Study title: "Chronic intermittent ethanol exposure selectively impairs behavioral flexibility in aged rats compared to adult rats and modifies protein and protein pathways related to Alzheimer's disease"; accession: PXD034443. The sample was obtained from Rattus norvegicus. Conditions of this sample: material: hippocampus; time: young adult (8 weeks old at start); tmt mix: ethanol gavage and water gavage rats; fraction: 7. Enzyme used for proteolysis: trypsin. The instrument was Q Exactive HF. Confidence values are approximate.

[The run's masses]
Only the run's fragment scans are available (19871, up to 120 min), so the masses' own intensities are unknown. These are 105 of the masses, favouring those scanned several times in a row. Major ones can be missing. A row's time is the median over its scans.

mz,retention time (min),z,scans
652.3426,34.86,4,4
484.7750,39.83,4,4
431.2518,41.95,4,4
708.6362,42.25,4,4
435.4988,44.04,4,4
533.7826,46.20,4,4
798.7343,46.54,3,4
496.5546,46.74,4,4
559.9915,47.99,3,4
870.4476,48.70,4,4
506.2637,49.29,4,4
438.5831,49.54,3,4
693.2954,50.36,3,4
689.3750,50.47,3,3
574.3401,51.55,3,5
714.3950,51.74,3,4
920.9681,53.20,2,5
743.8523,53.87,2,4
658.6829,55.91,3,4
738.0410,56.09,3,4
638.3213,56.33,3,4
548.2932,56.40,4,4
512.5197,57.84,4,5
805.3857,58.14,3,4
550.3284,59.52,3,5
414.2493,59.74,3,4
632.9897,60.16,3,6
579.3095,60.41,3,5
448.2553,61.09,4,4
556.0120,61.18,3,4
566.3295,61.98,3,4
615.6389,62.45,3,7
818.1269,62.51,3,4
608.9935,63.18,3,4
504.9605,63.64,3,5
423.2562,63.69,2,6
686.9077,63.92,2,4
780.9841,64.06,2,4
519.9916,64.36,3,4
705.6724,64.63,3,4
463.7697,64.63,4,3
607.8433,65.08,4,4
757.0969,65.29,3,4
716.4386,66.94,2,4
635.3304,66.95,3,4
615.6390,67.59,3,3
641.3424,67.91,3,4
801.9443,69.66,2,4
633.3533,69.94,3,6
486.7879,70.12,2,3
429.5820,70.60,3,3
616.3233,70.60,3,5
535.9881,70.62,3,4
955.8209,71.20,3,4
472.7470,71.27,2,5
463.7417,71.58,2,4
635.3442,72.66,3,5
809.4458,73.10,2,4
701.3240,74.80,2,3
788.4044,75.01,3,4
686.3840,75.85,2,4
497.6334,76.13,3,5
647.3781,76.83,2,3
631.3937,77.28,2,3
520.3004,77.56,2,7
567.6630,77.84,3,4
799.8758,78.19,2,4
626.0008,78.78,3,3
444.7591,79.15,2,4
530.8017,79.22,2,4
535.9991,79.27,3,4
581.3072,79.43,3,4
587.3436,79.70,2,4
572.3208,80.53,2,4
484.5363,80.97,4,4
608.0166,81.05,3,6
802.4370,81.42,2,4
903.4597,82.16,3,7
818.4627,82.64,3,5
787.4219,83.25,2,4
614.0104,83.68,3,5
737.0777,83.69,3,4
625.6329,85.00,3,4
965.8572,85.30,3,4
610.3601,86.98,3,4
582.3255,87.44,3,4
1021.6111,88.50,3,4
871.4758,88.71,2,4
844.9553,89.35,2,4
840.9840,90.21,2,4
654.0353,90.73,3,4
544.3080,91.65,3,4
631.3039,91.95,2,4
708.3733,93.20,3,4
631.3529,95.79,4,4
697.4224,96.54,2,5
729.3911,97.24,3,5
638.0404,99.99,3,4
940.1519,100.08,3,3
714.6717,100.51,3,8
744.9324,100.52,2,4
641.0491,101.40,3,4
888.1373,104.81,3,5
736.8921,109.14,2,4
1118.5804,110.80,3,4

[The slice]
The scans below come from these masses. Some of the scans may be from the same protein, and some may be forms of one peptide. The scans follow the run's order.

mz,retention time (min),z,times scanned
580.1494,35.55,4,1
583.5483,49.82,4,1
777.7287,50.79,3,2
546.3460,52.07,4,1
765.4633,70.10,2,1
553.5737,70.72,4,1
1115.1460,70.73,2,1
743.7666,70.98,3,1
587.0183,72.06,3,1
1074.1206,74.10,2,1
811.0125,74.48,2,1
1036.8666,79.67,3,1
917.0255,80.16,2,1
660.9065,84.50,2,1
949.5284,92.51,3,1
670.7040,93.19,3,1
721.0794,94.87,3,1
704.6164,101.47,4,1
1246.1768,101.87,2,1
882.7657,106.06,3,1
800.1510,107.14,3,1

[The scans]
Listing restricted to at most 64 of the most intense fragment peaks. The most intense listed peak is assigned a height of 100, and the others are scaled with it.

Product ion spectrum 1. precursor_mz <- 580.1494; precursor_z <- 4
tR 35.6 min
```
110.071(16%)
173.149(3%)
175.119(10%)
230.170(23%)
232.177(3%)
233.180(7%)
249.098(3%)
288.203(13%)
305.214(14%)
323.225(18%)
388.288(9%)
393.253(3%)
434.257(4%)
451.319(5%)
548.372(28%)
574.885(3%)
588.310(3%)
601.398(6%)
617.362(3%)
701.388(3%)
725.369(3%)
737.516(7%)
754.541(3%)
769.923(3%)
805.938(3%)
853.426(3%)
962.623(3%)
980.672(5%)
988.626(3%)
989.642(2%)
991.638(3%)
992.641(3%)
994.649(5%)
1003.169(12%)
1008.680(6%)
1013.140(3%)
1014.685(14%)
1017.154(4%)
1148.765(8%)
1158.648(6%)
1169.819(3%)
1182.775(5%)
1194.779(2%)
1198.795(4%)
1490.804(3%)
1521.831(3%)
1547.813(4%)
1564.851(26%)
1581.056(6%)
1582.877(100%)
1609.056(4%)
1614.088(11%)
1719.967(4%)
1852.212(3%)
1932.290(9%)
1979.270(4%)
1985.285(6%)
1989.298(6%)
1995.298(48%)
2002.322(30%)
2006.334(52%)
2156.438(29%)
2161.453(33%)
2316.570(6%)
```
Ions assigned: 451.319 y1 +K[TMTpro], 548.372 y2 +P, 980.672 y3 +K[TMTpro], 1148.765 y5 +PA, 574.885 y5^2, 1581.056 y6 +K[TMTpro], 737.516 b1 +[TMTpro]-K[TMTpro], 1169.819 b2 +K[TMTpro], 305.214 tag ion
Assignment: [TMTpro]-K[TMTpro]K[TMTpro]PAK[TMTpro]PK[TMTpro] (confidence 0.85)
From: Leucine-rich glioma-inactivated protein 1 (Lgi1, Q8K4Y5)

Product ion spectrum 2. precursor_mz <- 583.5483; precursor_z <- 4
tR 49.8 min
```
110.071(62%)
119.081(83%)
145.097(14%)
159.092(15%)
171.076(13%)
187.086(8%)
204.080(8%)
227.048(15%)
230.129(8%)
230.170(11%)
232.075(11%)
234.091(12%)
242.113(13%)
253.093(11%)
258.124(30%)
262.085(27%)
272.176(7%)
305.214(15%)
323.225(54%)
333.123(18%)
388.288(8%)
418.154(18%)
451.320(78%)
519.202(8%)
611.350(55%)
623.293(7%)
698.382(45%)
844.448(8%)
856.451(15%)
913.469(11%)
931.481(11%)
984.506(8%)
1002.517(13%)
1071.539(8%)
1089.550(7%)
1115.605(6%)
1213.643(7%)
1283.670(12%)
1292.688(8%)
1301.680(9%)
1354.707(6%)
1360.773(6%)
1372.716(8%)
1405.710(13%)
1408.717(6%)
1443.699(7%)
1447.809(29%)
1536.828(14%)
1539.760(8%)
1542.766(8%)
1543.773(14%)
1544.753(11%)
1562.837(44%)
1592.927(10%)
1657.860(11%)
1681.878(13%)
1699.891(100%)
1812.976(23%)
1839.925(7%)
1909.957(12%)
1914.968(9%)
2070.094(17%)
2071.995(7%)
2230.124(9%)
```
Ions assigned: 451.320 y1 +K[TMTpro], 611.350 y2 +C[Carbamidomethyl], 698.382 y3 +S, 856.451 y5 +SA, 1544.753 b11-H2O, 418.154 internal C[Carbamidomethyl]AW, 110.071 imm H, 159.092 imm W, 305.214 tag ion
Assignment: [TMTpro]-TC[Carbamidomethyl]AWIHDSSLSASC[Carbamidomethyl]K[TMTpro] (confidence 0.90)
From: Prosaposin (Psap, P10960)

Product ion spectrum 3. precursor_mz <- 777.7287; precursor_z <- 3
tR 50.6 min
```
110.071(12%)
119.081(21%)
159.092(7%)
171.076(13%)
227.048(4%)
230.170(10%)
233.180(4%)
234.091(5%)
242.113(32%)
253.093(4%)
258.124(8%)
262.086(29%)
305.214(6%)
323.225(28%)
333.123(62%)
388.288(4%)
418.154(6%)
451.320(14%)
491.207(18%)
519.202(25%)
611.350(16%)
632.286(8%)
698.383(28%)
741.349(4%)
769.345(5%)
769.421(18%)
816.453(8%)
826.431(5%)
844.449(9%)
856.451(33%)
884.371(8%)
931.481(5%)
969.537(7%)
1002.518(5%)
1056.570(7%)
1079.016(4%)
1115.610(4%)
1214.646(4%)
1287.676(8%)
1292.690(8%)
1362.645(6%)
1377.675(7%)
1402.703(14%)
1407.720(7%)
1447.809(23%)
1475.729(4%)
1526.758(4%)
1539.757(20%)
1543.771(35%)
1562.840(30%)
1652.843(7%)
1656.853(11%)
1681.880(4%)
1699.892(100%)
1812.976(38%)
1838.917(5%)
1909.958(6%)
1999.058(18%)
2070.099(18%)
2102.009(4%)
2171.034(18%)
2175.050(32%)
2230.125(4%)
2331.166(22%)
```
The same neutral mass as scan 2, at another charge. Recurring here: that scan's y1, y2, y3 and y5.
Ions assigned: 451.320 y1 +K[TMTpro], 611.350 y2 +C[Carbamidomethyl], 698.383 y3 +S, 769.421 y4 +A, 856.451 y5 +S, 969.537 y6 +L, 1056.570 y7 +S, 1362.645 b9, 1475.729 b10 +L, 1377.675 y10-H2O, 2331.166 parent, 110.071 imm H, 159.092 imm W, 305.214 tag ion
Assignment: [TMTpro]-TC[Carbamidomethyl]AWIHDSSLSASC[Carbamidomethyl]K[TMTpro] (confidence 0.99)
From: Prosaposin (Psap, P10960)

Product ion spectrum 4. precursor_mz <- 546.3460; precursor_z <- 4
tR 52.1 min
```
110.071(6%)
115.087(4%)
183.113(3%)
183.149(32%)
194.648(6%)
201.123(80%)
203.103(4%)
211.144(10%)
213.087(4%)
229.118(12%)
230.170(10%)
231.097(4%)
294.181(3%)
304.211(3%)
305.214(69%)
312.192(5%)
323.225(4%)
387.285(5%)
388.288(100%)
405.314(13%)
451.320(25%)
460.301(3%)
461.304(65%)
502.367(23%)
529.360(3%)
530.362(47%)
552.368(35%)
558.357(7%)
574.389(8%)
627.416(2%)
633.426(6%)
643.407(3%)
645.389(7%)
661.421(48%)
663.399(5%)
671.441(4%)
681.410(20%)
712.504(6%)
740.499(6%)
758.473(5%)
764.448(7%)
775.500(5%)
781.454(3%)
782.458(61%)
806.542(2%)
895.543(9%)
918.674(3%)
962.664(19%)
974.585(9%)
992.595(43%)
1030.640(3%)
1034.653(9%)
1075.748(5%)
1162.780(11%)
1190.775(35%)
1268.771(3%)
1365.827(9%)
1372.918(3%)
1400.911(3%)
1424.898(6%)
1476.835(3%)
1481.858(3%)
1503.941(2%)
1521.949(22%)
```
Ions assigned: 451.320 y1 +K[TMTpro], 552.368 y2 +T, 681.410 y3 +E, 782.458 y4 +T, 895.543 y5 +I, 992.595 y6 +P, 1424.898 y7 +K[TMTpro], 1521.949 y8 +P, 229.118 b2 +DL, 661.421 b3 +K[TMTpro], 758.473 b4 +P, 1190.775 b5 +K[TMTpro], 1400.911 b7 +PI, 663.399 y3-H2O, 764.448 y4-H2O, 974.585 y6-H2O, 1503.941 y8-H2O, 643.407 b3-H2O, 201.123 a2, 633.426 a3, 1162.780 a5, 1372.918 a7, 183.149 internal PI-CO, 203.103 internal TE-CO, 211.144 internal PI, 213.087 internal TE-H2O, 231.097 internal TE, 294.181 internal PIT-H2O, 312.192 internal PIT, 502.367 internal K[TMTpro]P-CO, 530.362 internal K[TMTpro]P, 627.416 internal PK[TMTpro]P, 740.499 internal PK[TMTpro]PI, 962.664 internal K[TMTpro]PK[TMTpro], 1075.748 internal LK[TMTpro]PK[TMTpro], 305.214 tag ion
Assignment: DLK[TMTpro]PK[TMTpro]PITETK[TMTpro] (confidence 0.99)
From: Microtubule-associated protein 4 (Map4, Q5M7W5)

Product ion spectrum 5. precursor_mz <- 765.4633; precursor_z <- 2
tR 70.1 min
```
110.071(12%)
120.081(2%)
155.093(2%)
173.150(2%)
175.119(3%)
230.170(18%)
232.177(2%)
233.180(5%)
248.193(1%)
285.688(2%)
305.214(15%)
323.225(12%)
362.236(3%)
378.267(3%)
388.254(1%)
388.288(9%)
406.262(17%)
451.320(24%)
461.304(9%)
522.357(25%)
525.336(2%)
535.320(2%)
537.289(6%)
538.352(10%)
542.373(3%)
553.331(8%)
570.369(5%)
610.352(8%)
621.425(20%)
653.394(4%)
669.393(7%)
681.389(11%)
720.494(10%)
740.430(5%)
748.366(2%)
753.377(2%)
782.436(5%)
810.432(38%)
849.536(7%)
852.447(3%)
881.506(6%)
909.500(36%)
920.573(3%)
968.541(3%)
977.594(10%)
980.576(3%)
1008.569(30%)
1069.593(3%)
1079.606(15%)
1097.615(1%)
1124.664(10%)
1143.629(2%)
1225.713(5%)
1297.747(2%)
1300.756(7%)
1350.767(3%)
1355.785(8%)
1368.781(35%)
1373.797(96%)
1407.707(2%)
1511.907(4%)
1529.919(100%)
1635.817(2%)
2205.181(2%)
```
Ions assigned: 451.320 y1 +K[TMTpro], 522.357 y2 +A, 621.425 y3 +V, 720.494 y4 +V, 849.536 y5 +E, 920.573 y6 +A, 977.594 y7 +G, 1124.664 y8 +F, 406.262 b1 +[TMTpro]-T, 553.331 b2 +F, 610.352 b3 +G, 681.389 b4 +A, 810.432 b5 +E, 909.500 b6 +V, 1008.569 b7 +V, 1079.606 b8 +A, 535.320 b2-H2O, 378.267 a1, 525.336 a2, 653.394 a4, 782.436 a5, 881.506 a6, 980.576 a7, 1529.919 parent, 120.081 imm F, 305.214 tag ion
Assignment: [TMTpro]-TFGAEVVAK[TMTpro] (confidence 0.99)
From: Serine/threonine-protein phosphatase PP1-alpha catalytic subunit (Ppp1ca, P62138) (or a close relative)

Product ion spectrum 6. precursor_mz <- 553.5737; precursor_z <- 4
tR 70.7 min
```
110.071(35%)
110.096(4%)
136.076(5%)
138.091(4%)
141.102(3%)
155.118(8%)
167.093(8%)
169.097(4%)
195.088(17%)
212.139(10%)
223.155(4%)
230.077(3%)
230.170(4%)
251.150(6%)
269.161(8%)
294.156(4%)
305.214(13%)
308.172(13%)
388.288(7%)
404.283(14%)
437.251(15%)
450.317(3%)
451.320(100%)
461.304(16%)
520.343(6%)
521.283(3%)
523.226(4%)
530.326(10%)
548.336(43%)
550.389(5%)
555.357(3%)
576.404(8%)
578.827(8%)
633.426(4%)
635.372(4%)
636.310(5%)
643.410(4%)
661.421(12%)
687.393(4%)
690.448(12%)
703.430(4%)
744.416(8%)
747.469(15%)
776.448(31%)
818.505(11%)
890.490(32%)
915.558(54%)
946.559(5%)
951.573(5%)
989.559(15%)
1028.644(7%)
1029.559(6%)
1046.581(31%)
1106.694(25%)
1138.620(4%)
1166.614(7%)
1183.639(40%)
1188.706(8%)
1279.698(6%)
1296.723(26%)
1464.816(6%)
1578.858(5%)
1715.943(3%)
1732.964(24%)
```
Ions assigned: 451.320 y1 +K[TMTpro], 550.389 y2 +V, 633.426 y3 +T[Dehydrated], 690.448 y4 +G, 747.469 y5 +G, 818.505 y6 +A, 915.558 y7 +P, 1028.644 y8 +L, 404.283 b1 +[TMTpro]-V, 461.304 b2 +G, 548.336 b3 +S, 661.421 b4 +L, 776.448 b5 +D, 890.490 b6 +N, 989.559 b7 +V, 1046.581 b8 +G, 1183.639 b9 +H, 1296.723 b10 +L, 1464.816 b12 +PA, 1578.858 b14 +GG, 1732.964 y15-H2O, 530.326 b3-H2O, 643.410 b4-H2O, 1029.559 b8-NH3, 1166.614 b9-NH3, 1279.698 b10-NH3, 520.343 a3, 141.102 internal PA-CO, 167.093 internal GH-CO, 169.097 internal PA, 195.088 internal GH, 223.155 internal HL-CO, 230.077 internal DN, 251.150 internal HL, 294.156 internal VGH, 308.172 internal GHL, 110.071 imm H, 305.214 tag ion
Assignment: [TMTpro]-VGSLDNVGHLPAGGT[Dehydrated]VK[TMTpro] (confidence 0.90)
From: Microtubule-associated protein 4 (Map4, Q5M7W5)

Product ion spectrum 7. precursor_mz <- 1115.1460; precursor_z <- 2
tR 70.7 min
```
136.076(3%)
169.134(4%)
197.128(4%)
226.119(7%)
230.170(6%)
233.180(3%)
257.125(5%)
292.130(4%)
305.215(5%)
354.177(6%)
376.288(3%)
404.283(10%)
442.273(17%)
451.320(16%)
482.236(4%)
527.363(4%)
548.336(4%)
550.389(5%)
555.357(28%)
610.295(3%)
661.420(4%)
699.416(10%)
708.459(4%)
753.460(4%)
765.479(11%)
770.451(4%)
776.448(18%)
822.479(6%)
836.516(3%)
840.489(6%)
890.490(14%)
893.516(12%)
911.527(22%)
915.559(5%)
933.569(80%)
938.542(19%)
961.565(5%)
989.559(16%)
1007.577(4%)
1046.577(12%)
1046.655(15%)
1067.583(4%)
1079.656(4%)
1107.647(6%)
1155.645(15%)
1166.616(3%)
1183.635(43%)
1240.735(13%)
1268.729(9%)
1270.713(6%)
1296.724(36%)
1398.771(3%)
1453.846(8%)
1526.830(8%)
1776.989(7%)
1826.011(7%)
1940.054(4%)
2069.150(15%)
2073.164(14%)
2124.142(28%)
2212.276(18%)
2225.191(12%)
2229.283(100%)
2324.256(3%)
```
Compared with scan 6, the neutral mass is about 18.01 Da heavier. Shared peaks include scan 6's b5, b6, b7, b8, b9, b10, y1 and y2. Shifted by that mass: that scan's y4 to 708.459, y5 to 765.479, y6 to 836.516, y7 to 933.569, y8 to 1046.655.
Ions assigned: 451.320 y1 +K[TMTpro], 550.389 y2 +V, 708.459 y4 +GT, 765.479 y5 +G, 836.516 y6 +A, 933.569 y7 +P, 1046.655 y8 +L, 1240.735 y10 +GH, 1453.846 y12 +NV, 1826.011 y16, 404.283 b1 +[TMTpro]-V, 548.336 b3 +GS, 661.420 b4 +L, 776.448 b5 +D, 890.490 b6 +N, 989.559 b7 +V, 1046.577 b8 +G, 1183.635 b9 +H, 1296.724 b10 +L, 915.559 y7-H2O, 1166.616 b9-NH3, 376.288 a1, 961.565 a7, 1155.645 a9, 1268.729 a10, 2229.283 parent, 226.119 internal PAG, 305.215 tag ion
Assignment: [TMTpro]-VGSLDNVGHLPAGGTVK[TMTpro] (confidence 0.99)
From: Microtubule-associated protein 4 (Map4, Q5M7W5)

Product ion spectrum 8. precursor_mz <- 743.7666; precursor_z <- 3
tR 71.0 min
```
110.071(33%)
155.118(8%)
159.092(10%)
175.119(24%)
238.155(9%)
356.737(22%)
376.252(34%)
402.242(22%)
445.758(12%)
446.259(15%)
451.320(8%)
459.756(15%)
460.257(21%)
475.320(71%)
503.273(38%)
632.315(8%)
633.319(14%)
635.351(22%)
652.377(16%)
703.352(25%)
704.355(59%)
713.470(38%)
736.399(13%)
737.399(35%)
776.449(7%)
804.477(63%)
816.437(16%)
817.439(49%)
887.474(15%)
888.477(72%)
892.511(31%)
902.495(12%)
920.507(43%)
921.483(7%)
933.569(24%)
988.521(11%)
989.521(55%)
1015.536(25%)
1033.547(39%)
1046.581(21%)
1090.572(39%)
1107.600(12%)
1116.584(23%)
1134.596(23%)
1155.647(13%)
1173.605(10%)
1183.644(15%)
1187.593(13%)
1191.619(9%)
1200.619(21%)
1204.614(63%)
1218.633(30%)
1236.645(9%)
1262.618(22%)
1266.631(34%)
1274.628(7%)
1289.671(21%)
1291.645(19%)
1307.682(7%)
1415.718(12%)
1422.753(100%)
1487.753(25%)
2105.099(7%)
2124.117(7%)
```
The same neutral mass as scan 7, in a different charge state and at about the same time. Shared peaks include scan 7's b5, b8, b9, y1 and y7.
Ions assigned: 451.320 y1 +K[TMTpro], 933.569 y7, 776.449 b5, 1046.581 b8 +NVG, 1183.644 b9 +H, 1155.647 a9, 110.071 imm H
Assignment: [TMTpro]-VGSLDNVGHLPAGGTVK[TMTpro] (confidence 0.90)
From: Microtubule-associated protein 4 (Map4, Q5M7W5)

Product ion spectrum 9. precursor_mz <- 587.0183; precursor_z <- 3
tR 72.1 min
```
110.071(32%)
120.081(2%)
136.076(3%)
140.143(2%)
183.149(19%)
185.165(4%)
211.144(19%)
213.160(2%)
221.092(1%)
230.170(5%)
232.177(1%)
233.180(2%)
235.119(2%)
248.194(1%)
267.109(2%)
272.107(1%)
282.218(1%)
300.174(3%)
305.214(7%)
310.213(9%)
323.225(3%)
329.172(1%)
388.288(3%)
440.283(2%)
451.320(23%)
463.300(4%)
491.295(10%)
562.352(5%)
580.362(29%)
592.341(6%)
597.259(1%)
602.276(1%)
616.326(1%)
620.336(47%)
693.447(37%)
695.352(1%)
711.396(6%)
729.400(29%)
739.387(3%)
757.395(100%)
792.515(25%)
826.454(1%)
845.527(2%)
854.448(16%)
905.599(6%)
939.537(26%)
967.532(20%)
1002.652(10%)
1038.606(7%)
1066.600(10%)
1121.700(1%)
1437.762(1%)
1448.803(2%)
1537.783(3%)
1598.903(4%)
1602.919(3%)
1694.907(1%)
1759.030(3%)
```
Ions assigned: 451.320 y1 +K[TMTpro], 580.362 y2 +E, 693.447 y3 +I, 792.515 y4 +V, 905.599 y5 +L, 1002.652 y6 +P, 491.295 b1 +[TMTpro]-W, 620.336 b2 +E, 757.395 b3 +H, 854.448 b4 +P, 967.532 b5 +L, 1066.600 b6 +V, 562.352 y2-H2O, 1121.700 y7-H2O, 739.387 b3-H2O, 463.300 a1, 592.341 a2, 729.400 a3, 826.454 a4, 939.537 a5, 1038.606 a6, 1759.030 parent, 183.149 internal PL-CO, 185.165 internal LV-CO, 211.144 internal PL, 213.160 internal LV, 235.119 internal HP, 267.109 internal EH, 310.213 internal PLV, 110.071 imm H, 305.214 tag ion
Assignment: [TMTpro]-WEHPLVIEK[TMTpro] (confidence 0.99)
From: Acyl-CoA dehydrogenase family member 11 (Acad11, B3DMA2)

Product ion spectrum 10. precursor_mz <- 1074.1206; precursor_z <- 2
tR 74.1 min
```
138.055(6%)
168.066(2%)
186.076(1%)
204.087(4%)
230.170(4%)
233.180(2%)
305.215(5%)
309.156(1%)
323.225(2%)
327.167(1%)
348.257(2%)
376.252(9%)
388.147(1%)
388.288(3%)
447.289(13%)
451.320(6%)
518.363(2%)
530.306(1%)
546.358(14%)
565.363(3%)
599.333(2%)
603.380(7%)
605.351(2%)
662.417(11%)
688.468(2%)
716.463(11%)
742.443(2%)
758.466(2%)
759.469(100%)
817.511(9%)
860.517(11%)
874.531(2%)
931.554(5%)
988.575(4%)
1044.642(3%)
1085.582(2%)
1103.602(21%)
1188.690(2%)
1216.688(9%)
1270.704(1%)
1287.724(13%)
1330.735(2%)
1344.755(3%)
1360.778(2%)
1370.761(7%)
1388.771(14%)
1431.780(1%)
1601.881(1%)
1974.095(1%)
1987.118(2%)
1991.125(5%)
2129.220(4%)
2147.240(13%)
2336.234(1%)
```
Ions assigned: 451.320 y1 +K[TMTpro], 565.363 y2 +N, 662.417 y3 +P, 759.469 y4 +P, 860.517 y5 +T, 931.554 y6 +A, 1044.642 y7 +I, 1330.735 y10 +GND, 1431.780 y11 +T, 1601.881 y13 +GL, 376.252 b1 +[TMTpro]-A, 447.289 b2 +A, 546.358 b3 +V, 603.380 b4 +G, 716.463 b5 +L, 817.511 b6 +T, 874.531 b7 +G, 988.575 b8 +N, 1103.602 b9 +D, 1216.688 b10 +I, 1287.724 b11 +A, 1388.771 b12 +T, 742.443 y4-NH3, 1085.582 b9-H2O, 1270.704 b11-NH3, 1370.761 b12-H2O, 348.257 a1, 518.363 a3, 688.468 a5, 1188.690 a10, 1360.778 a12, 2147.240 parent, 309.156 internal PPN, 388.147 internal TGND, 305.215 tag ion
Assignment: [TMTpro]-AAVGLTGNDIATPPNK[TMTpro] (confidence 0.99)
From: Microtubule-associated protein 4 (Map4, Q5M7W5)

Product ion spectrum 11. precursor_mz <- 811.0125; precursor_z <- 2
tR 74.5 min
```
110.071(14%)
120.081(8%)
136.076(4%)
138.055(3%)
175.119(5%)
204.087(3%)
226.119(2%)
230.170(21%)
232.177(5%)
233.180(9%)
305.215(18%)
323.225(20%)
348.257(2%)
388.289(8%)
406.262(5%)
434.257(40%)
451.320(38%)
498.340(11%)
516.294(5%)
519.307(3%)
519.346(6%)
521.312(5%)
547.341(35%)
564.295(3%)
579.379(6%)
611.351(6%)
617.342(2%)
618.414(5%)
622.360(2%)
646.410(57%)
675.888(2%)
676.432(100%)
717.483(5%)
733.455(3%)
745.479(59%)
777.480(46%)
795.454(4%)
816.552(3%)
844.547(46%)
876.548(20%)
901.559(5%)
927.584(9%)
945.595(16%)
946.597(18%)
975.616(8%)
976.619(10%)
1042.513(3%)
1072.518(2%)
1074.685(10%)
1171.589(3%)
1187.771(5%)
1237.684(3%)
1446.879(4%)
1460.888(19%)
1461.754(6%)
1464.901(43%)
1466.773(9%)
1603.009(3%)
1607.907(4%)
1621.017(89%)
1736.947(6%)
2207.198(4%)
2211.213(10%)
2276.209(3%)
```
Ions assigned: 451.320 y1 +K[TMTpro], 579.379 y2 +Q, 676.432 y3 +P, 777.480 y4 +T, 876.548 y5 +V, 975.616 y6 +V, 1074.685 y7 +V, 1187.771 y8 +I, 434.257 b1 +[TMTpro]-E, 547.341 b2 +I, 646.410 b3 +V, 745.479 b4 +V, 844.547 b5 +V, 945.595 b6 +T, 927.584 b6-H2O, 406.262 a1, 519.346 a2, 618.414 a3, 717.483 a4, 816.552 a5, 1621.017 parent, 226.119 internal PQ, 305.215 tag ion, 946.597 b6 13C, 976.619 y6 13C
Assignment: [TMTpro]-EIVVVTPQK[TMTpro] (confidence 0.99)
From: Nuclear pore membrane glycoprotein 210 (Nup210, P11654)

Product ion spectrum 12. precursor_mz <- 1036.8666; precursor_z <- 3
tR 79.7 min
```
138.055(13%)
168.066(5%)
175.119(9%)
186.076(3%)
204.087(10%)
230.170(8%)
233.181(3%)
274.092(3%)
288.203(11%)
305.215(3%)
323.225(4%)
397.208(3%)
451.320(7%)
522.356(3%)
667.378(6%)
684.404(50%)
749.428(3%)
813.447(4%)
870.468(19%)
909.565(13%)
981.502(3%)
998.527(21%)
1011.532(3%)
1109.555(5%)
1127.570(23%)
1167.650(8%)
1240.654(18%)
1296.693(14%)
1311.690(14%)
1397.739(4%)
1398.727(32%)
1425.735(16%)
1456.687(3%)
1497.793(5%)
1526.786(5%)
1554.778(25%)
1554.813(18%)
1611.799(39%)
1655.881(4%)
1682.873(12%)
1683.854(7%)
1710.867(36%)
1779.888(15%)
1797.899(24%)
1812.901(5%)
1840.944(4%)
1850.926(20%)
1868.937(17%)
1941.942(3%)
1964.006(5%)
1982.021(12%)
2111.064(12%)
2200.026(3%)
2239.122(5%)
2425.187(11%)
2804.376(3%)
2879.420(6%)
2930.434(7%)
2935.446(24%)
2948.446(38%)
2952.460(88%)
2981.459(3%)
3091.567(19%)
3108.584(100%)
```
Ions assigned: 175.119 y1 +R, 288.203 y2 +L, 684.404 y6, 813.447 y7 +E, 870.468 y8 +G, 998.527 y9 +Q, 1127.570 y10 +E, 1240.654 y11 +L, 1311.690 y12 +A, 1398.727 y13 +S, 1497.793 y14 +V, 1554.813 y15 +G, 1683.854 y16 +E, 1812.901 y17 +E, 1941.942 y18 +E, 2200.026 y20 +EE, 909.565 b3 +[TMTpro]-GK[TMTpro]D, 1167.650 b5 +EE, 1296.693 b6 +E, 1425.735 b7 +E, 1554.778 b8 +E, 1611.799 b9 +G, 1710.867 b10 +V, 1797.899 b11 +S, 1868.937 b12 +A, 1982.021 b13 +L, 2111.064 b14 +E, 2239.122 b15 +Q, 2425.187 b17 +GE, 667.378 y6-NH3, 981.502 y9-NH3, 1109.555 y10-H2O, 1779.888 b11-H2O, 1850.926 b12-H2O, 1964.006 b13-H2O, 2804.376 b21-NH3, 1397.739 a7, 1526.786 a8, 1682.873 a10, 1840.944 a12, 3108.584 parent, 397.208 internal EPGL, 305.215 tag ion
Assignment: [TMTpro]-GK[TMTpro]DEEEEEGVSALEQGEPGLELR (confidence 0.99)
From: HECT-type E3 ubiquitin transferase (Hecw1, A6K9C4)

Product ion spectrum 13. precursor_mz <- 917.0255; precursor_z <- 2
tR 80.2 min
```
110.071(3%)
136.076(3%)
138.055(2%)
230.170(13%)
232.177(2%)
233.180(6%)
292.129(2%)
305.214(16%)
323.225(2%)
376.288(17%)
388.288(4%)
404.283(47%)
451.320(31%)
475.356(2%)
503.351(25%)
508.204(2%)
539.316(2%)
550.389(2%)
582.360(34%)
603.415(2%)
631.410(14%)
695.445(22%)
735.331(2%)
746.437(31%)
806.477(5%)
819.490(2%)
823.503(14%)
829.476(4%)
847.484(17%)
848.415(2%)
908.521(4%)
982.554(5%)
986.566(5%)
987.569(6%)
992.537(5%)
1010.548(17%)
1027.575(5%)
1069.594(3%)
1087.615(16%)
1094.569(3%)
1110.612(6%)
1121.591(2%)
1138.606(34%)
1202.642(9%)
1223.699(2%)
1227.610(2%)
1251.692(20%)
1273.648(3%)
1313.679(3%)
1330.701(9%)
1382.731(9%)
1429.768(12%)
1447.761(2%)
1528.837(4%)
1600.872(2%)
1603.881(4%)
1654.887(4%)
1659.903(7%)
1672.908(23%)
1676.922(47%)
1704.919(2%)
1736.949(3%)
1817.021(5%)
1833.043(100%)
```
Ions assigned: 451.320 y1 +K[TMTpro], 582.360 y2 +M, 695.445 y3 +I, 823.503 y4 +Q, 986.566 y5 +Y, 1087.615 y6 +T, 1202.642 y7 +D, 1330.701 y8 +Q, 1429.768 y9 +V, 404.283 b1 +[TMTpro]-V, 503.351 b2 +V, 631.410 b3 +Q, 746.437 b4 +D, 847.484 b5 +T, 1010.548 b6 +Y, 1138.606 b7 +Q, 1251.692 b8 +I, 1382.731 b9 +M, 806.477 y4-NH3, 1069.594 y6-H2O, 1313.679 y8-NH3, 829.476 b5-H2O, 992.537 b6-H2O, 376.288 a1, 475.356 a2, 603.415 a3, 819.490 a5, 982.554 a6, 1110.612 a7, 1223.699 a8, 908.521 parent-NH3^2, 1833.043 parent, 292.129 internal YQ, 508.204 internal QDTY, 136.076 imm Y, 305.214 tag ion, 987.569 y5 13C
Assignment: [TMTpro]-VVQDTYQIMK[TMTpro] (confidence 0.99)
From: Hepatocyte growth factor-regulated tyrosine kinase substrate (Hgs, Q9JJ50)

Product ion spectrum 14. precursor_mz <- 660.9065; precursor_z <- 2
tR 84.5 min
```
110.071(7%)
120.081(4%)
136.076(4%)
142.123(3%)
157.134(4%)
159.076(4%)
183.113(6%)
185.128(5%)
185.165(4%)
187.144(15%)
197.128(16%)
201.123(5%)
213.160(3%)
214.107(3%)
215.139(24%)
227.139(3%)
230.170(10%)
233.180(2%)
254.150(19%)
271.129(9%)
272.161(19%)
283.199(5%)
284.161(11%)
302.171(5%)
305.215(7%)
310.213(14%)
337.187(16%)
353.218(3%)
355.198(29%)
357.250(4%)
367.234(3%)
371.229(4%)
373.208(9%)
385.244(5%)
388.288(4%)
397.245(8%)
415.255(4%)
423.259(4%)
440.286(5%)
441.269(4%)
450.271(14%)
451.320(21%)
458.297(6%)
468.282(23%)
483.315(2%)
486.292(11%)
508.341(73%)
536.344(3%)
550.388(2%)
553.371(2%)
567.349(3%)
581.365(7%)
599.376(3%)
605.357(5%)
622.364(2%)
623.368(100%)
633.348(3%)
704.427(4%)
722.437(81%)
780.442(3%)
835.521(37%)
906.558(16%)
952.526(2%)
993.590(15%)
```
Ions assigned: 451.320 y1 +K[TMTpro], 508.341 y2 +G, 623.368 y3 +D, 722.437 y4 +V, 835.521 y5 +L, 906.558 y6 +A, 993.590 y7 +S, 215.139 b2 +LT, 415.255 b4 +LS, 486.292 b5 +A, 599.376 b6 +L, 605.357 y3-H2O, 704.427 y4-H2O, 197.128 b2-H2O, 310.213 b3-H2O, 397.245 b4-H2O, 468.282 b5-H2O, 581.365 b6-H2O, 187.144 a2, 458.297 a5, 157.134 internal AL-CO, 159.076 internal SA, 183.113 internal LS-H2O, 185.128 internal AL, 185.165 internal LV-CO, 201.123 internal LS, 213.160 internal LV, 254.150 internal LSA-H2O, 272.161 internal LSA, 284.161 internal TLS-H2O, 302.171 internal TLS, 371.229 internal SALV, 373.208 internal TLSA, 385.244 internal LSAL, 305.215 tag ion
Assignment: LTLSALVDGK[TMTpro] (confidence 0.99)
From: Non-selective voltage-gated ion channel VDAC2 (Vdac2, P81155) (or a close relative)

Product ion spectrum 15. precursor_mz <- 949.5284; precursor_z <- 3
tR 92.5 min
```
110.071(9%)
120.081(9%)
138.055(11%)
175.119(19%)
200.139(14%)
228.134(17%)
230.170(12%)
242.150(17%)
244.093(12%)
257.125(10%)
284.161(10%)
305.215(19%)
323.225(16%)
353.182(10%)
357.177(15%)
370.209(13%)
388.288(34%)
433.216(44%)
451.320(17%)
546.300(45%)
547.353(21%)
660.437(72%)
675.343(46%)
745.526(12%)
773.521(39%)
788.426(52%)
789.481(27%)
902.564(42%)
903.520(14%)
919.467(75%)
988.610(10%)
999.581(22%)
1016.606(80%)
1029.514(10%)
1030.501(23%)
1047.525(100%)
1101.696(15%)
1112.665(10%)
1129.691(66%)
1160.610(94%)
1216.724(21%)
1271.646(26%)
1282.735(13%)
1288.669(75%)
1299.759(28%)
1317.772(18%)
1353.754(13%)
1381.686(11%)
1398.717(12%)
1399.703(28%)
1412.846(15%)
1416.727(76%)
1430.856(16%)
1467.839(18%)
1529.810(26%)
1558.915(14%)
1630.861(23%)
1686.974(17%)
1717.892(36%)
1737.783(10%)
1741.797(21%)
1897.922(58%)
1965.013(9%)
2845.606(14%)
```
Ions assigned: 175.119 y1 +R, 433.216 y4 +GSN, 546.300 y5 +L, 675.343 y6 +E, 788.426 y7 +L, 919.467 y8 +M, 1047.525 y9 +Q, 1160.610 y10 +L, 1288.669 y11 +Q, 1416.727 y12 +Q, 1529.810 y13 +L, 1630.861 y14 +T, 1717.892 y15 +S, 228.134 b2 +IN, 660.437 b3 +K[TMTpro], 773.521 b4 +I, 902.564 b5 +E, 1016.606 b6 +N, 1129.691 b7 +I, 1216.724 b8 +S, 1317.772 b9 +T, 1430.856 b10 +L, 1558.915 b11 +Q, 1686.974 b12 +Q, 1029.514 y9-H2O, 1030.501 y9-NH3, 1271.646 y11-NH3, 1398.717 y12-H2O, 1399.703 y12-NH3, 999.581 b6-NH3, 1112.665 b7-NH3, 1299.759 b9-H2O, 1412.846 b10-H2O, 200.139 a2, 745.526 a4, 988.610 a6, 1101.696 a7, 242.150 internal LQ, 244.093 internal EN, 257.125 internal QQ, 357.177 internal IEN, 370.209 internal LQQ, 547.353 internal NK[TMTpro], 789.481 internal NK[TMTpro]IE, 305.215 tag ion
Assignment: INK[TMTpro]IENISTLQQLQMLELGSNR (confidence 0.99)
From: Protein phosphatase 1 regulatory subunit 7 (Ppp1r7, Q5HZV9)

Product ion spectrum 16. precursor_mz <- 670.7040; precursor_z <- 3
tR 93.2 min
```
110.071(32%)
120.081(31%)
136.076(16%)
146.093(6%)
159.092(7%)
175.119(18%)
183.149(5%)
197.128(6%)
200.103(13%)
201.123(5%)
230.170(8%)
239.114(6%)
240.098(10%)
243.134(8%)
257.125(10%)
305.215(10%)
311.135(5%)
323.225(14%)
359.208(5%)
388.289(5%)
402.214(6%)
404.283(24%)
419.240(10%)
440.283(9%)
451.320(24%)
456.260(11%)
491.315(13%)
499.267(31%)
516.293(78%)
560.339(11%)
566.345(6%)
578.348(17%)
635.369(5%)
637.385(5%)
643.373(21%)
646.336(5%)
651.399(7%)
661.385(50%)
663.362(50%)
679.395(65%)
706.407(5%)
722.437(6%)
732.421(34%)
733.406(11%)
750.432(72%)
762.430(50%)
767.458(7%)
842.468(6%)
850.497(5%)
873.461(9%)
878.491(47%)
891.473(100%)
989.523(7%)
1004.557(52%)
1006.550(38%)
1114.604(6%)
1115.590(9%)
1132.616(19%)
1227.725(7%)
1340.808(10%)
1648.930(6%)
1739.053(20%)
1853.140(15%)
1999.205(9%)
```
Ions assigned: 175.119 y1 +R, 419.240 y3 +PF, 516.293 y4 +P, 663.362 y5 +F, 762.430 y6 +V, 891.473 y7 +E, 1004.557 y8 +I, 1132.616 y9 +Q, 404.283 b1 +[TMTpro]-V, 491.315 b2 +S, 578.348 b3 +S, 679.395 b4 +T, 750.432 b5 +A, 878.491 b6 +Q, 1006.550 b7 +Q, 402.214 y3-NH3, 499.267 y4-NH3, 646.336 y5-NH3, 873.461 y7-H2O, 1114.604 y9-H2O, 1115.590 y9-NH3, 560.339 b3-H2O, 661.385 b4-H2O, 732.421 b5-H2O, 989.523 b7-NH3, 651.399 a4, 722.437 a5, 850.497 a6, 200.103 internal AQ, 243.134 internal IE, 257.125 internal QQ, 120.081 imm F, 305.215 tag ion
Assignment: [TMTpro]-VSSTAQQIEVFPPFR (confidence 0.99)
From: Nuclear pore membrane glycoprotein 210 (Nup210, P11654)

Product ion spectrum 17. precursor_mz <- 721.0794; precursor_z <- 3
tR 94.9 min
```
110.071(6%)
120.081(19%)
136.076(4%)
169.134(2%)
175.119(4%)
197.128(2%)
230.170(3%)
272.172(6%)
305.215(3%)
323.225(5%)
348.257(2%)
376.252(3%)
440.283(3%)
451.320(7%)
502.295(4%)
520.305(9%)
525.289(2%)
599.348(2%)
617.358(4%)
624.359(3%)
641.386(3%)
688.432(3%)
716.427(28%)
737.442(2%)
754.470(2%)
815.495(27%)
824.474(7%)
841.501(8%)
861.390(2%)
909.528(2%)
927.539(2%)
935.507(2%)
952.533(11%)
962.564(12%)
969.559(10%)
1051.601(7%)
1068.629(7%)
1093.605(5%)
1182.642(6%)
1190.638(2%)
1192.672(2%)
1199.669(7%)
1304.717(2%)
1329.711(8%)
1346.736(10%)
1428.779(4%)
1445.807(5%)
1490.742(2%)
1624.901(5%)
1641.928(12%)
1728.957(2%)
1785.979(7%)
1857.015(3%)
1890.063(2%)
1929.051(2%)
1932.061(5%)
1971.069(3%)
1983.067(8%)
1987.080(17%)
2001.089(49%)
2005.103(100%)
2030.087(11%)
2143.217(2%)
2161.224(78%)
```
Ions assigned: 175.119 y1 +R, 272.172 y2 +P, 641.386 y5 +VNR, 754.470 y6 +I, 841.501 y7 +S, 969.559 y8 +Q, 1068.629 y9 +V, 1199.669 y10 +M, 1346.736 y11 +F, 1445.807 y12 +V, 1641.928 y14 +PV, 1728.957 y15 +S, 1785.979 y16 +G, 376.252 b1 +[TMTpro]-A, 520.305 b3 +GS, 617.358 b4 +P, 716.427 b5 +V, 815.495 b6 +V, 962.564 b7 +F, 1093.605 b8 +M, 1192.672 b9 +V, 1890.063 b15, 525.289 y4-NH3, 624.359 y5-NH3, 737.442 y6-NH3, 824.474 y7-NH3, 952.533 y8-NH3, 1051.601 y9-NH3, 1182.642 y10-NH3, 1329.711 y11-NH3, 1428.779 y12-NH3, 1624.901 y14-NH3, 502.295 b3-H2O, 599.348 b4-H2O, 348.257 a1, 688.432 a5, 2161.224 parent, 169.134 internal PV-CO, 197.128 internal PV, 120.081 imm F, 305.215 tag ion
Assignment: [TMTpro]-AGSPVVFMVQSIVNRPR (confidence 0.99)
From: Multiple PDZ domain protein (Mpdz, O55164)

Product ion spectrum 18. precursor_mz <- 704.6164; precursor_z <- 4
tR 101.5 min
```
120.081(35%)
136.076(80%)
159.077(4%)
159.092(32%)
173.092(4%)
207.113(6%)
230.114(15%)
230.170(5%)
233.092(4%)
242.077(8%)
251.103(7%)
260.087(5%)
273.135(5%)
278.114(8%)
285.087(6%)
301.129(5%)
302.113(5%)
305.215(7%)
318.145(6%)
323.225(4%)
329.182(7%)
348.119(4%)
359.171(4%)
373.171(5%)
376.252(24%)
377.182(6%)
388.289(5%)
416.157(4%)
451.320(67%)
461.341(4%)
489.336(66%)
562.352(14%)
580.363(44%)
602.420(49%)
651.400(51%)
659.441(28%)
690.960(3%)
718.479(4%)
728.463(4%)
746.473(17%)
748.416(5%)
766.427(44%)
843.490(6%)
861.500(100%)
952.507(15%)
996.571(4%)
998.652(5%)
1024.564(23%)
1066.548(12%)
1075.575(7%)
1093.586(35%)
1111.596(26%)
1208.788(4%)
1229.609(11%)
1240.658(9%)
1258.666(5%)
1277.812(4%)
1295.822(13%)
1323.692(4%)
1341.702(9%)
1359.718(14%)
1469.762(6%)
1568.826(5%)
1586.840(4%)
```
Ions assigned: 451.320 y1 +K[TMTpro], 580.363 y2 +E, 651.400 y3 +A, 766.427 y4 +D, 952.507 y5 +W, 1066.548 y6 +N, 1229.609 y7 +Y, 376.252 b1 +[TMTpro]-A, 489.336 b2 +I, 602.420 b3 +L, 659.441 b4 +G, 746.473 b5 +S, 861.500 b6 +D, 1024.564 b7 +Y, 1111.596 b8 +S, 1258.666 b9 +F, 1359.718 b10 +T, 1586.840 b12 +QV, 562.352 y2-H2O, 748.416 y4-H2O, 728.463 b5-H2O, 843.490 b6-H2O, 1093.586 b8-H2O, 1240.658 b9-H2O, 1341.702 b10-H2O, 1469.762 b11-H2O, 1568.826 b12-H2O, 461.341 a2, 718.479 a5, 996.571 a7, 230.114 internal TQ, 233.092 internal YS-H2O, 242.077 internal GSD-H2O, 251.103 internal YS, 260.087 internal GSD, 273.135 internal NW-CO, 278.114 internal YN, 301.129 internal NW, 302.113 internal WD, 329.182 internal TQV, 359.171 internal FTQ-H2O, 373.171 internal LGSD, 377.182 internal FTQ, 416.157 internal NWD, 120.081 imm F, 136.076 imm Y, 159.092 imm W, 305.215 tag ion
Assignment: [TMTpro]-AILGSDYSFTQVYNWDAEK[TMTpro] (confidence 0.99)
From: Leucine-rich glioma-inactivated protein 1 (Lgi1, Q8K4Y5)

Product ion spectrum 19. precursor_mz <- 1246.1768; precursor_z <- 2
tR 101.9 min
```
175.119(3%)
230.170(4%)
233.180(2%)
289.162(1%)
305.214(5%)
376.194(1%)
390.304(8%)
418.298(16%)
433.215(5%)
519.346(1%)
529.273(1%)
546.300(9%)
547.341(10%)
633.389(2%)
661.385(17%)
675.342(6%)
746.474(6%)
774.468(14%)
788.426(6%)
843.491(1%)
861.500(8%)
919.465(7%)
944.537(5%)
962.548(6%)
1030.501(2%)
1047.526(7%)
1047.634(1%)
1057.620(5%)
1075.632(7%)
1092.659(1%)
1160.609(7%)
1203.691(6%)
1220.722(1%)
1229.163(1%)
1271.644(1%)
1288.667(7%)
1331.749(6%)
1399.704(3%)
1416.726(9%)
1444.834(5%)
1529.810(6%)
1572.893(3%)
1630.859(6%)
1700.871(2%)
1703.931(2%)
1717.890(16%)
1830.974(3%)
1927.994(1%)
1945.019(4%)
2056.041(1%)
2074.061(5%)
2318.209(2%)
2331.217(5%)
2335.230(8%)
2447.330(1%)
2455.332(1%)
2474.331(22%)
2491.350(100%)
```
Against scan 15, this peptide measures about 355.22 Da lighter. The peaks in common include scan 15's y8, y9, y10, y11, y12, y13, y14 and y15. Moved by the same mass: scan 15's b4 to 418.298 (b1 here), b5 to 547.341 (b2 here), b6 to 661.385 (b3 here), b7 to 774.468 (b4 here), b8 to 861.500 (b5 here).
Ions assigned: 175.119 y1 +R, 289.162 y2 +N, 376.194 y3 +S, 433.215 y4 +G, 546.300 y5 +L, 675.342 y6 +E, 788.426 y7 +L, 919.465 y8 +M, 1047.526 y9 +Q, 1160.609 y10 +L, 1288.667 y11 +Q, 1416.726 y12 +Q, 1529.810 y13 +L, 1630.859 y14 +T, 1717.890 y15 +S, 1830.974 y16 +I, 1945.019 y17 +N, 2074.061 y18 +E, 418.298 b1 +[TMTpro]-I, 547.341 b2 +E, 661.385 b3 +N, 774.468 b4 +I, 861.500 b5 +S, 962.548 b6 +T, 1075.632 b7 +L, 1203.691 b8 +Q, 1331.749 b9 +Q, 1444.834 b10 +L, 1572.893 b11 +Q, 1703.931 b12 +M, 529.273 y5-NH3, 1030.501 y9-NH3, 1271.644 y11-NH3, 1399.704 y12-NH3, 1700.871 y15-NH3, 1927.994 y17-NH3, 2056.041 y18-H2O, 843.491 b5-H2O, 944.537 b6-H2O, 1057.620 b7-H2O, 390.304 a1, 519.346 a2, 633.389 a3, 746.474 a4, 1047.634 a7, 2491.350 parent, 305.214 tag ion
Assignment: [TMTpro]-IENISTLQQLQMLELGSNR (confidence 0.99)
From: Protein phosphatase 1 regulatory subunit 7 (Ppp1r7, Q5HZV9)

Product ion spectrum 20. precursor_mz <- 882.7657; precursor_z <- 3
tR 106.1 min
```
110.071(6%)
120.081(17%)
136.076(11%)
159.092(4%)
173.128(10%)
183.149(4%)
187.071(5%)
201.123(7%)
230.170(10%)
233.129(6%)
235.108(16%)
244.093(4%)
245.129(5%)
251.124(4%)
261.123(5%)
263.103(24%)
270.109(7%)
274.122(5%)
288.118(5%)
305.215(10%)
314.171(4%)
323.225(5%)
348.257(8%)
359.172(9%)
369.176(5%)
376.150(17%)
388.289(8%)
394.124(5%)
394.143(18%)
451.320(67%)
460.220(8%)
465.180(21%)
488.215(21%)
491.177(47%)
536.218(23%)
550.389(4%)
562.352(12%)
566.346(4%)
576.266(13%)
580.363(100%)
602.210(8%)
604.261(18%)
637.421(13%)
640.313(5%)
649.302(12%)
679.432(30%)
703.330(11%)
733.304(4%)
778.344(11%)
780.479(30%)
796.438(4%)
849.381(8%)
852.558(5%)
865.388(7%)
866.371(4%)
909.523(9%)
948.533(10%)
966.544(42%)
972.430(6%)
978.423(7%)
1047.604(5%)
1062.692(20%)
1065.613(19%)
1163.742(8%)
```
Ions assigned: 451.320 y1 +K[TMTpro], 580.363 y2 +E, 679.432 y3 +V, 780.479 y4 +T, 909.523 y5 +E, 966.544 y6 +G, 1065.613 y7 +V, 263.103 b2 +DF, 394.143 b3 +M, 465.180 b4 +A, 536.218 b5 +A, 649.302 b6 +L, 778.344 b7 +E, 849.381 b8 +A, 978.423 b9 +E, 562.352 y2-H2O, 948.533 y6-H2O, 1047.604 y7-H2O, 235.108 a2, 173.128 internal TV-CO, 187.071 internal GE, 201.123 internal TV, 233.129 internal PY-CO, 261.123 internal PY, 270.109 internal GET-H2O, 274.122 internal MAA, 288.118 internal GET, 314.171 internal ALE, 376.150 internal PYD, 394.124 internal YDD, 491.177 internal PYDD, 604.261 internal PYDDI, 703.330 internal PYDDIV, 120.081 imm F, 136.076 imm Y, 305.215 tag ion
Assignment: DFMAALEAEPYDDIVGETVEK[TMTpro] (confidence 0.99)
From: Microtubule-associated protein 4 (Map4, Q5M7W5)

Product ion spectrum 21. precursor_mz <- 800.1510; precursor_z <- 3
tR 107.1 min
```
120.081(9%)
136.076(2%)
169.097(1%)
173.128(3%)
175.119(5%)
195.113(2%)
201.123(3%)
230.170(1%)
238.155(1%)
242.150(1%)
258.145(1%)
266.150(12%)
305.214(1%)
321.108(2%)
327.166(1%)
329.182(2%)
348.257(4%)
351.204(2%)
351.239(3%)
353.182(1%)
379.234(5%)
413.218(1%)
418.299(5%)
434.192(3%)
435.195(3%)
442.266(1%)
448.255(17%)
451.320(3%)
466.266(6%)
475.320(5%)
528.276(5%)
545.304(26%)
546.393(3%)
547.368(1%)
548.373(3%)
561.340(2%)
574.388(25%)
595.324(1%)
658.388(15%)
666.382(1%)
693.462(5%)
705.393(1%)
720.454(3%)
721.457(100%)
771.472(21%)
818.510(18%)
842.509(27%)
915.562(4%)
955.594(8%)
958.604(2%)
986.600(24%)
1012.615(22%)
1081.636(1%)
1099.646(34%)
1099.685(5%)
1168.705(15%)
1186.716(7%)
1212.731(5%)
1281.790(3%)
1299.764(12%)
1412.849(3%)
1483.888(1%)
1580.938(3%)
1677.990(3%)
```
Ions assigned: 175.119 y1 +R, 448.255 y4 +SSV, 545.304 y5 +P, 658.388 y6 +L, 771.472 y7 +L, 842.509 y8 +A, 955.594 y9 +I, 1012.615 y10 +G, 1099.646 y11 +S, 1212.731 y12 +I, 1299.764 y13 +S, 1412.849 y14 +I, 1483.888 y15 +A, 1580.938 y16 +P, 1677.990 y17 +P, 418.299 b1 +[TMTpro]-I, 475.320 b2 +G, 574.388 b3 +V, 721.457 b4 +F, 818.510 b5 +P, 915.562 b6 +P, 986.600 b7 +A, 1099.685 b8 +I, 1186.716 b9 +S, 528.276 y5-NH3, 1081.636 y11-H2O, 1168.705 b9-H2O, 1281.790 b10-H2O, 546.393 a3, 693.462 a4, 958.604 a7, 169.097 internal PA, 173.128 internal IS-CO, 195.113 internal PP, 201.123 internal IS, 242.150 internal GIA, 258.145 internal ISG, 266.150 internal PPA, 329.182 internal SGIA, 379.234 internal PPAI, 413.218 internal FPPA, 466.266 internal PPAIS, 120.081 imm F, 305.214 tag ion
Assignment: [TMTpro]-IGVFPPAISISGIALLPSSVR (confidence 0.99)
From: Phosphatidylinositol transfer protein, cytoplasmic 1 (Pitpnc1, A0A8I6A182)

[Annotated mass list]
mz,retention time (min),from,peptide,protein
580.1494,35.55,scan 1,[TMTpro]-K[TMTpro]K[TMTpro]PAK[TMTpro]PK[TMTpro],Lgi1
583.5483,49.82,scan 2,[TMTpro]-TC[Carbamidomethyl]AWIHDSSLSASC[Carbamidomethyl]K[TMTpro],Psap
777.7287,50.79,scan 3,[TMTpro]-TC[Carbamidomethyl]AWIHDSSLSASC[Carbamidomethyl]K[TMTpro],Psap
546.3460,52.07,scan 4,DLK[TMTpro]PK[TMTpro]PITETK[TMTpro],Map4
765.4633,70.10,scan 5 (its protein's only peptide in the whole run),[TMTpro]-TFGAEVVAK[TMTpro],Ppp1ca (or a close relative) (rests on one peptide)
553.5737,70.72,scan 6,[TMTpro]-VGSLDNVGHLPAGGT[Dehydrated]VK[TMTpro],Map4
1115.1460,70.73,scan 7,[TMTpro]-VGSLDNVGHLPAGGTVK[TMTpro],Map4
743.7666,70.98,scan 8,[TMTpro]-VGSLDNVGHLPAGGTVK[TMTpro],Map4
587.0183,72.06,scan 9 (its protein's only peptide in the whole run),[TMTpro]-WEHPLVIEK[TMTpro],Acad11 (rests on one peptide)
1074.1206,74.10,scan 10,[TMTpro]-AAVGLTGNDIATPPNK[TMTpro],Map4
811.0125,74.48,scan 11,[TMTpro]-EIVVVTPQK[TMTpro],Nup210
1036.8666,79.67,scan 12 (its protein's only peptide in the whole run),[TMTpro]-GK[TMTpro]DEEEEEGVSALEQGEPGLELR,Hecw1 (rests on one peptide)
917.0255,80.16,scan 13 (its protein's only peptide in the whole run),[TMTpro]-VVQDTYQIMK[TMTpro],Hgs (rests on one peptide)
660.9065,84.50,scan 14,LTLSALVDGK[TMTpro],Vdac2 (or a close relative)
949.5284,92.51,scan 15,INK[TMTpro]IENISTLQQLQMLELGSNR,Ppp1r7
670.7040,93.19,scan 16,[TMTpro]-VSSTAQQIEVFPPFR,Nup210
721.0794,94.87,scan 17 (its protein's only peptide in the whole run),[TMTpro]-AGSPVVFMVQSIVNRPR,Mpdz (rests on one peptide)
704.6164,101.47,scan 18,[TMTpro]-AILGSDYSFTQVYNWDAEK[TMTpro],Lgi1
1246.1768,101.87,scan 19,[TMTpro]-IENISTLQQLQMLELGSNR,Ppp1r7
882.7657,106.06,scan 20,DFMAALEAEPYDDIVGETVEK[TMTpro],Map4
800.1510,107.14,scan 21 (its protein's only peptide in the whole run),[TMTpro]-IGVFPPAISISGIALLPSSVR,Pitpnc1 (rests on one peptide)

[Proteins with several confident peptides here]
- Scans 1 and 18: 2 peptides of Leucine-rich glioma-inactivated protein 1 (Lgi1, Q8K4Y5). These scans cover residues 35-41 and 490-508 of its 557 residues.
- Scans 4, 6, 7, 8, 10 and 20: 4 peptides of Microtubule-associated protein 4 (Map4, Q5M7W5). These scans cover residues 24-44, 648-663, 744-754 and 976-992 of its 1057 residues.
- Scans 11 and 16: 2 peptides of Nuclear pore membrane glycoprotein 210 (Nup210, P11654). These scans cover residues 1068-1082 and 1548-1556 of its 1886 residues.
- Scans 15 and 19: 2 peptides of Protein phosphatase 1 regulatory subunit 7 (Ppp1r7, Q5HZV9). These scans cover residues 176-197 of its 360 residues.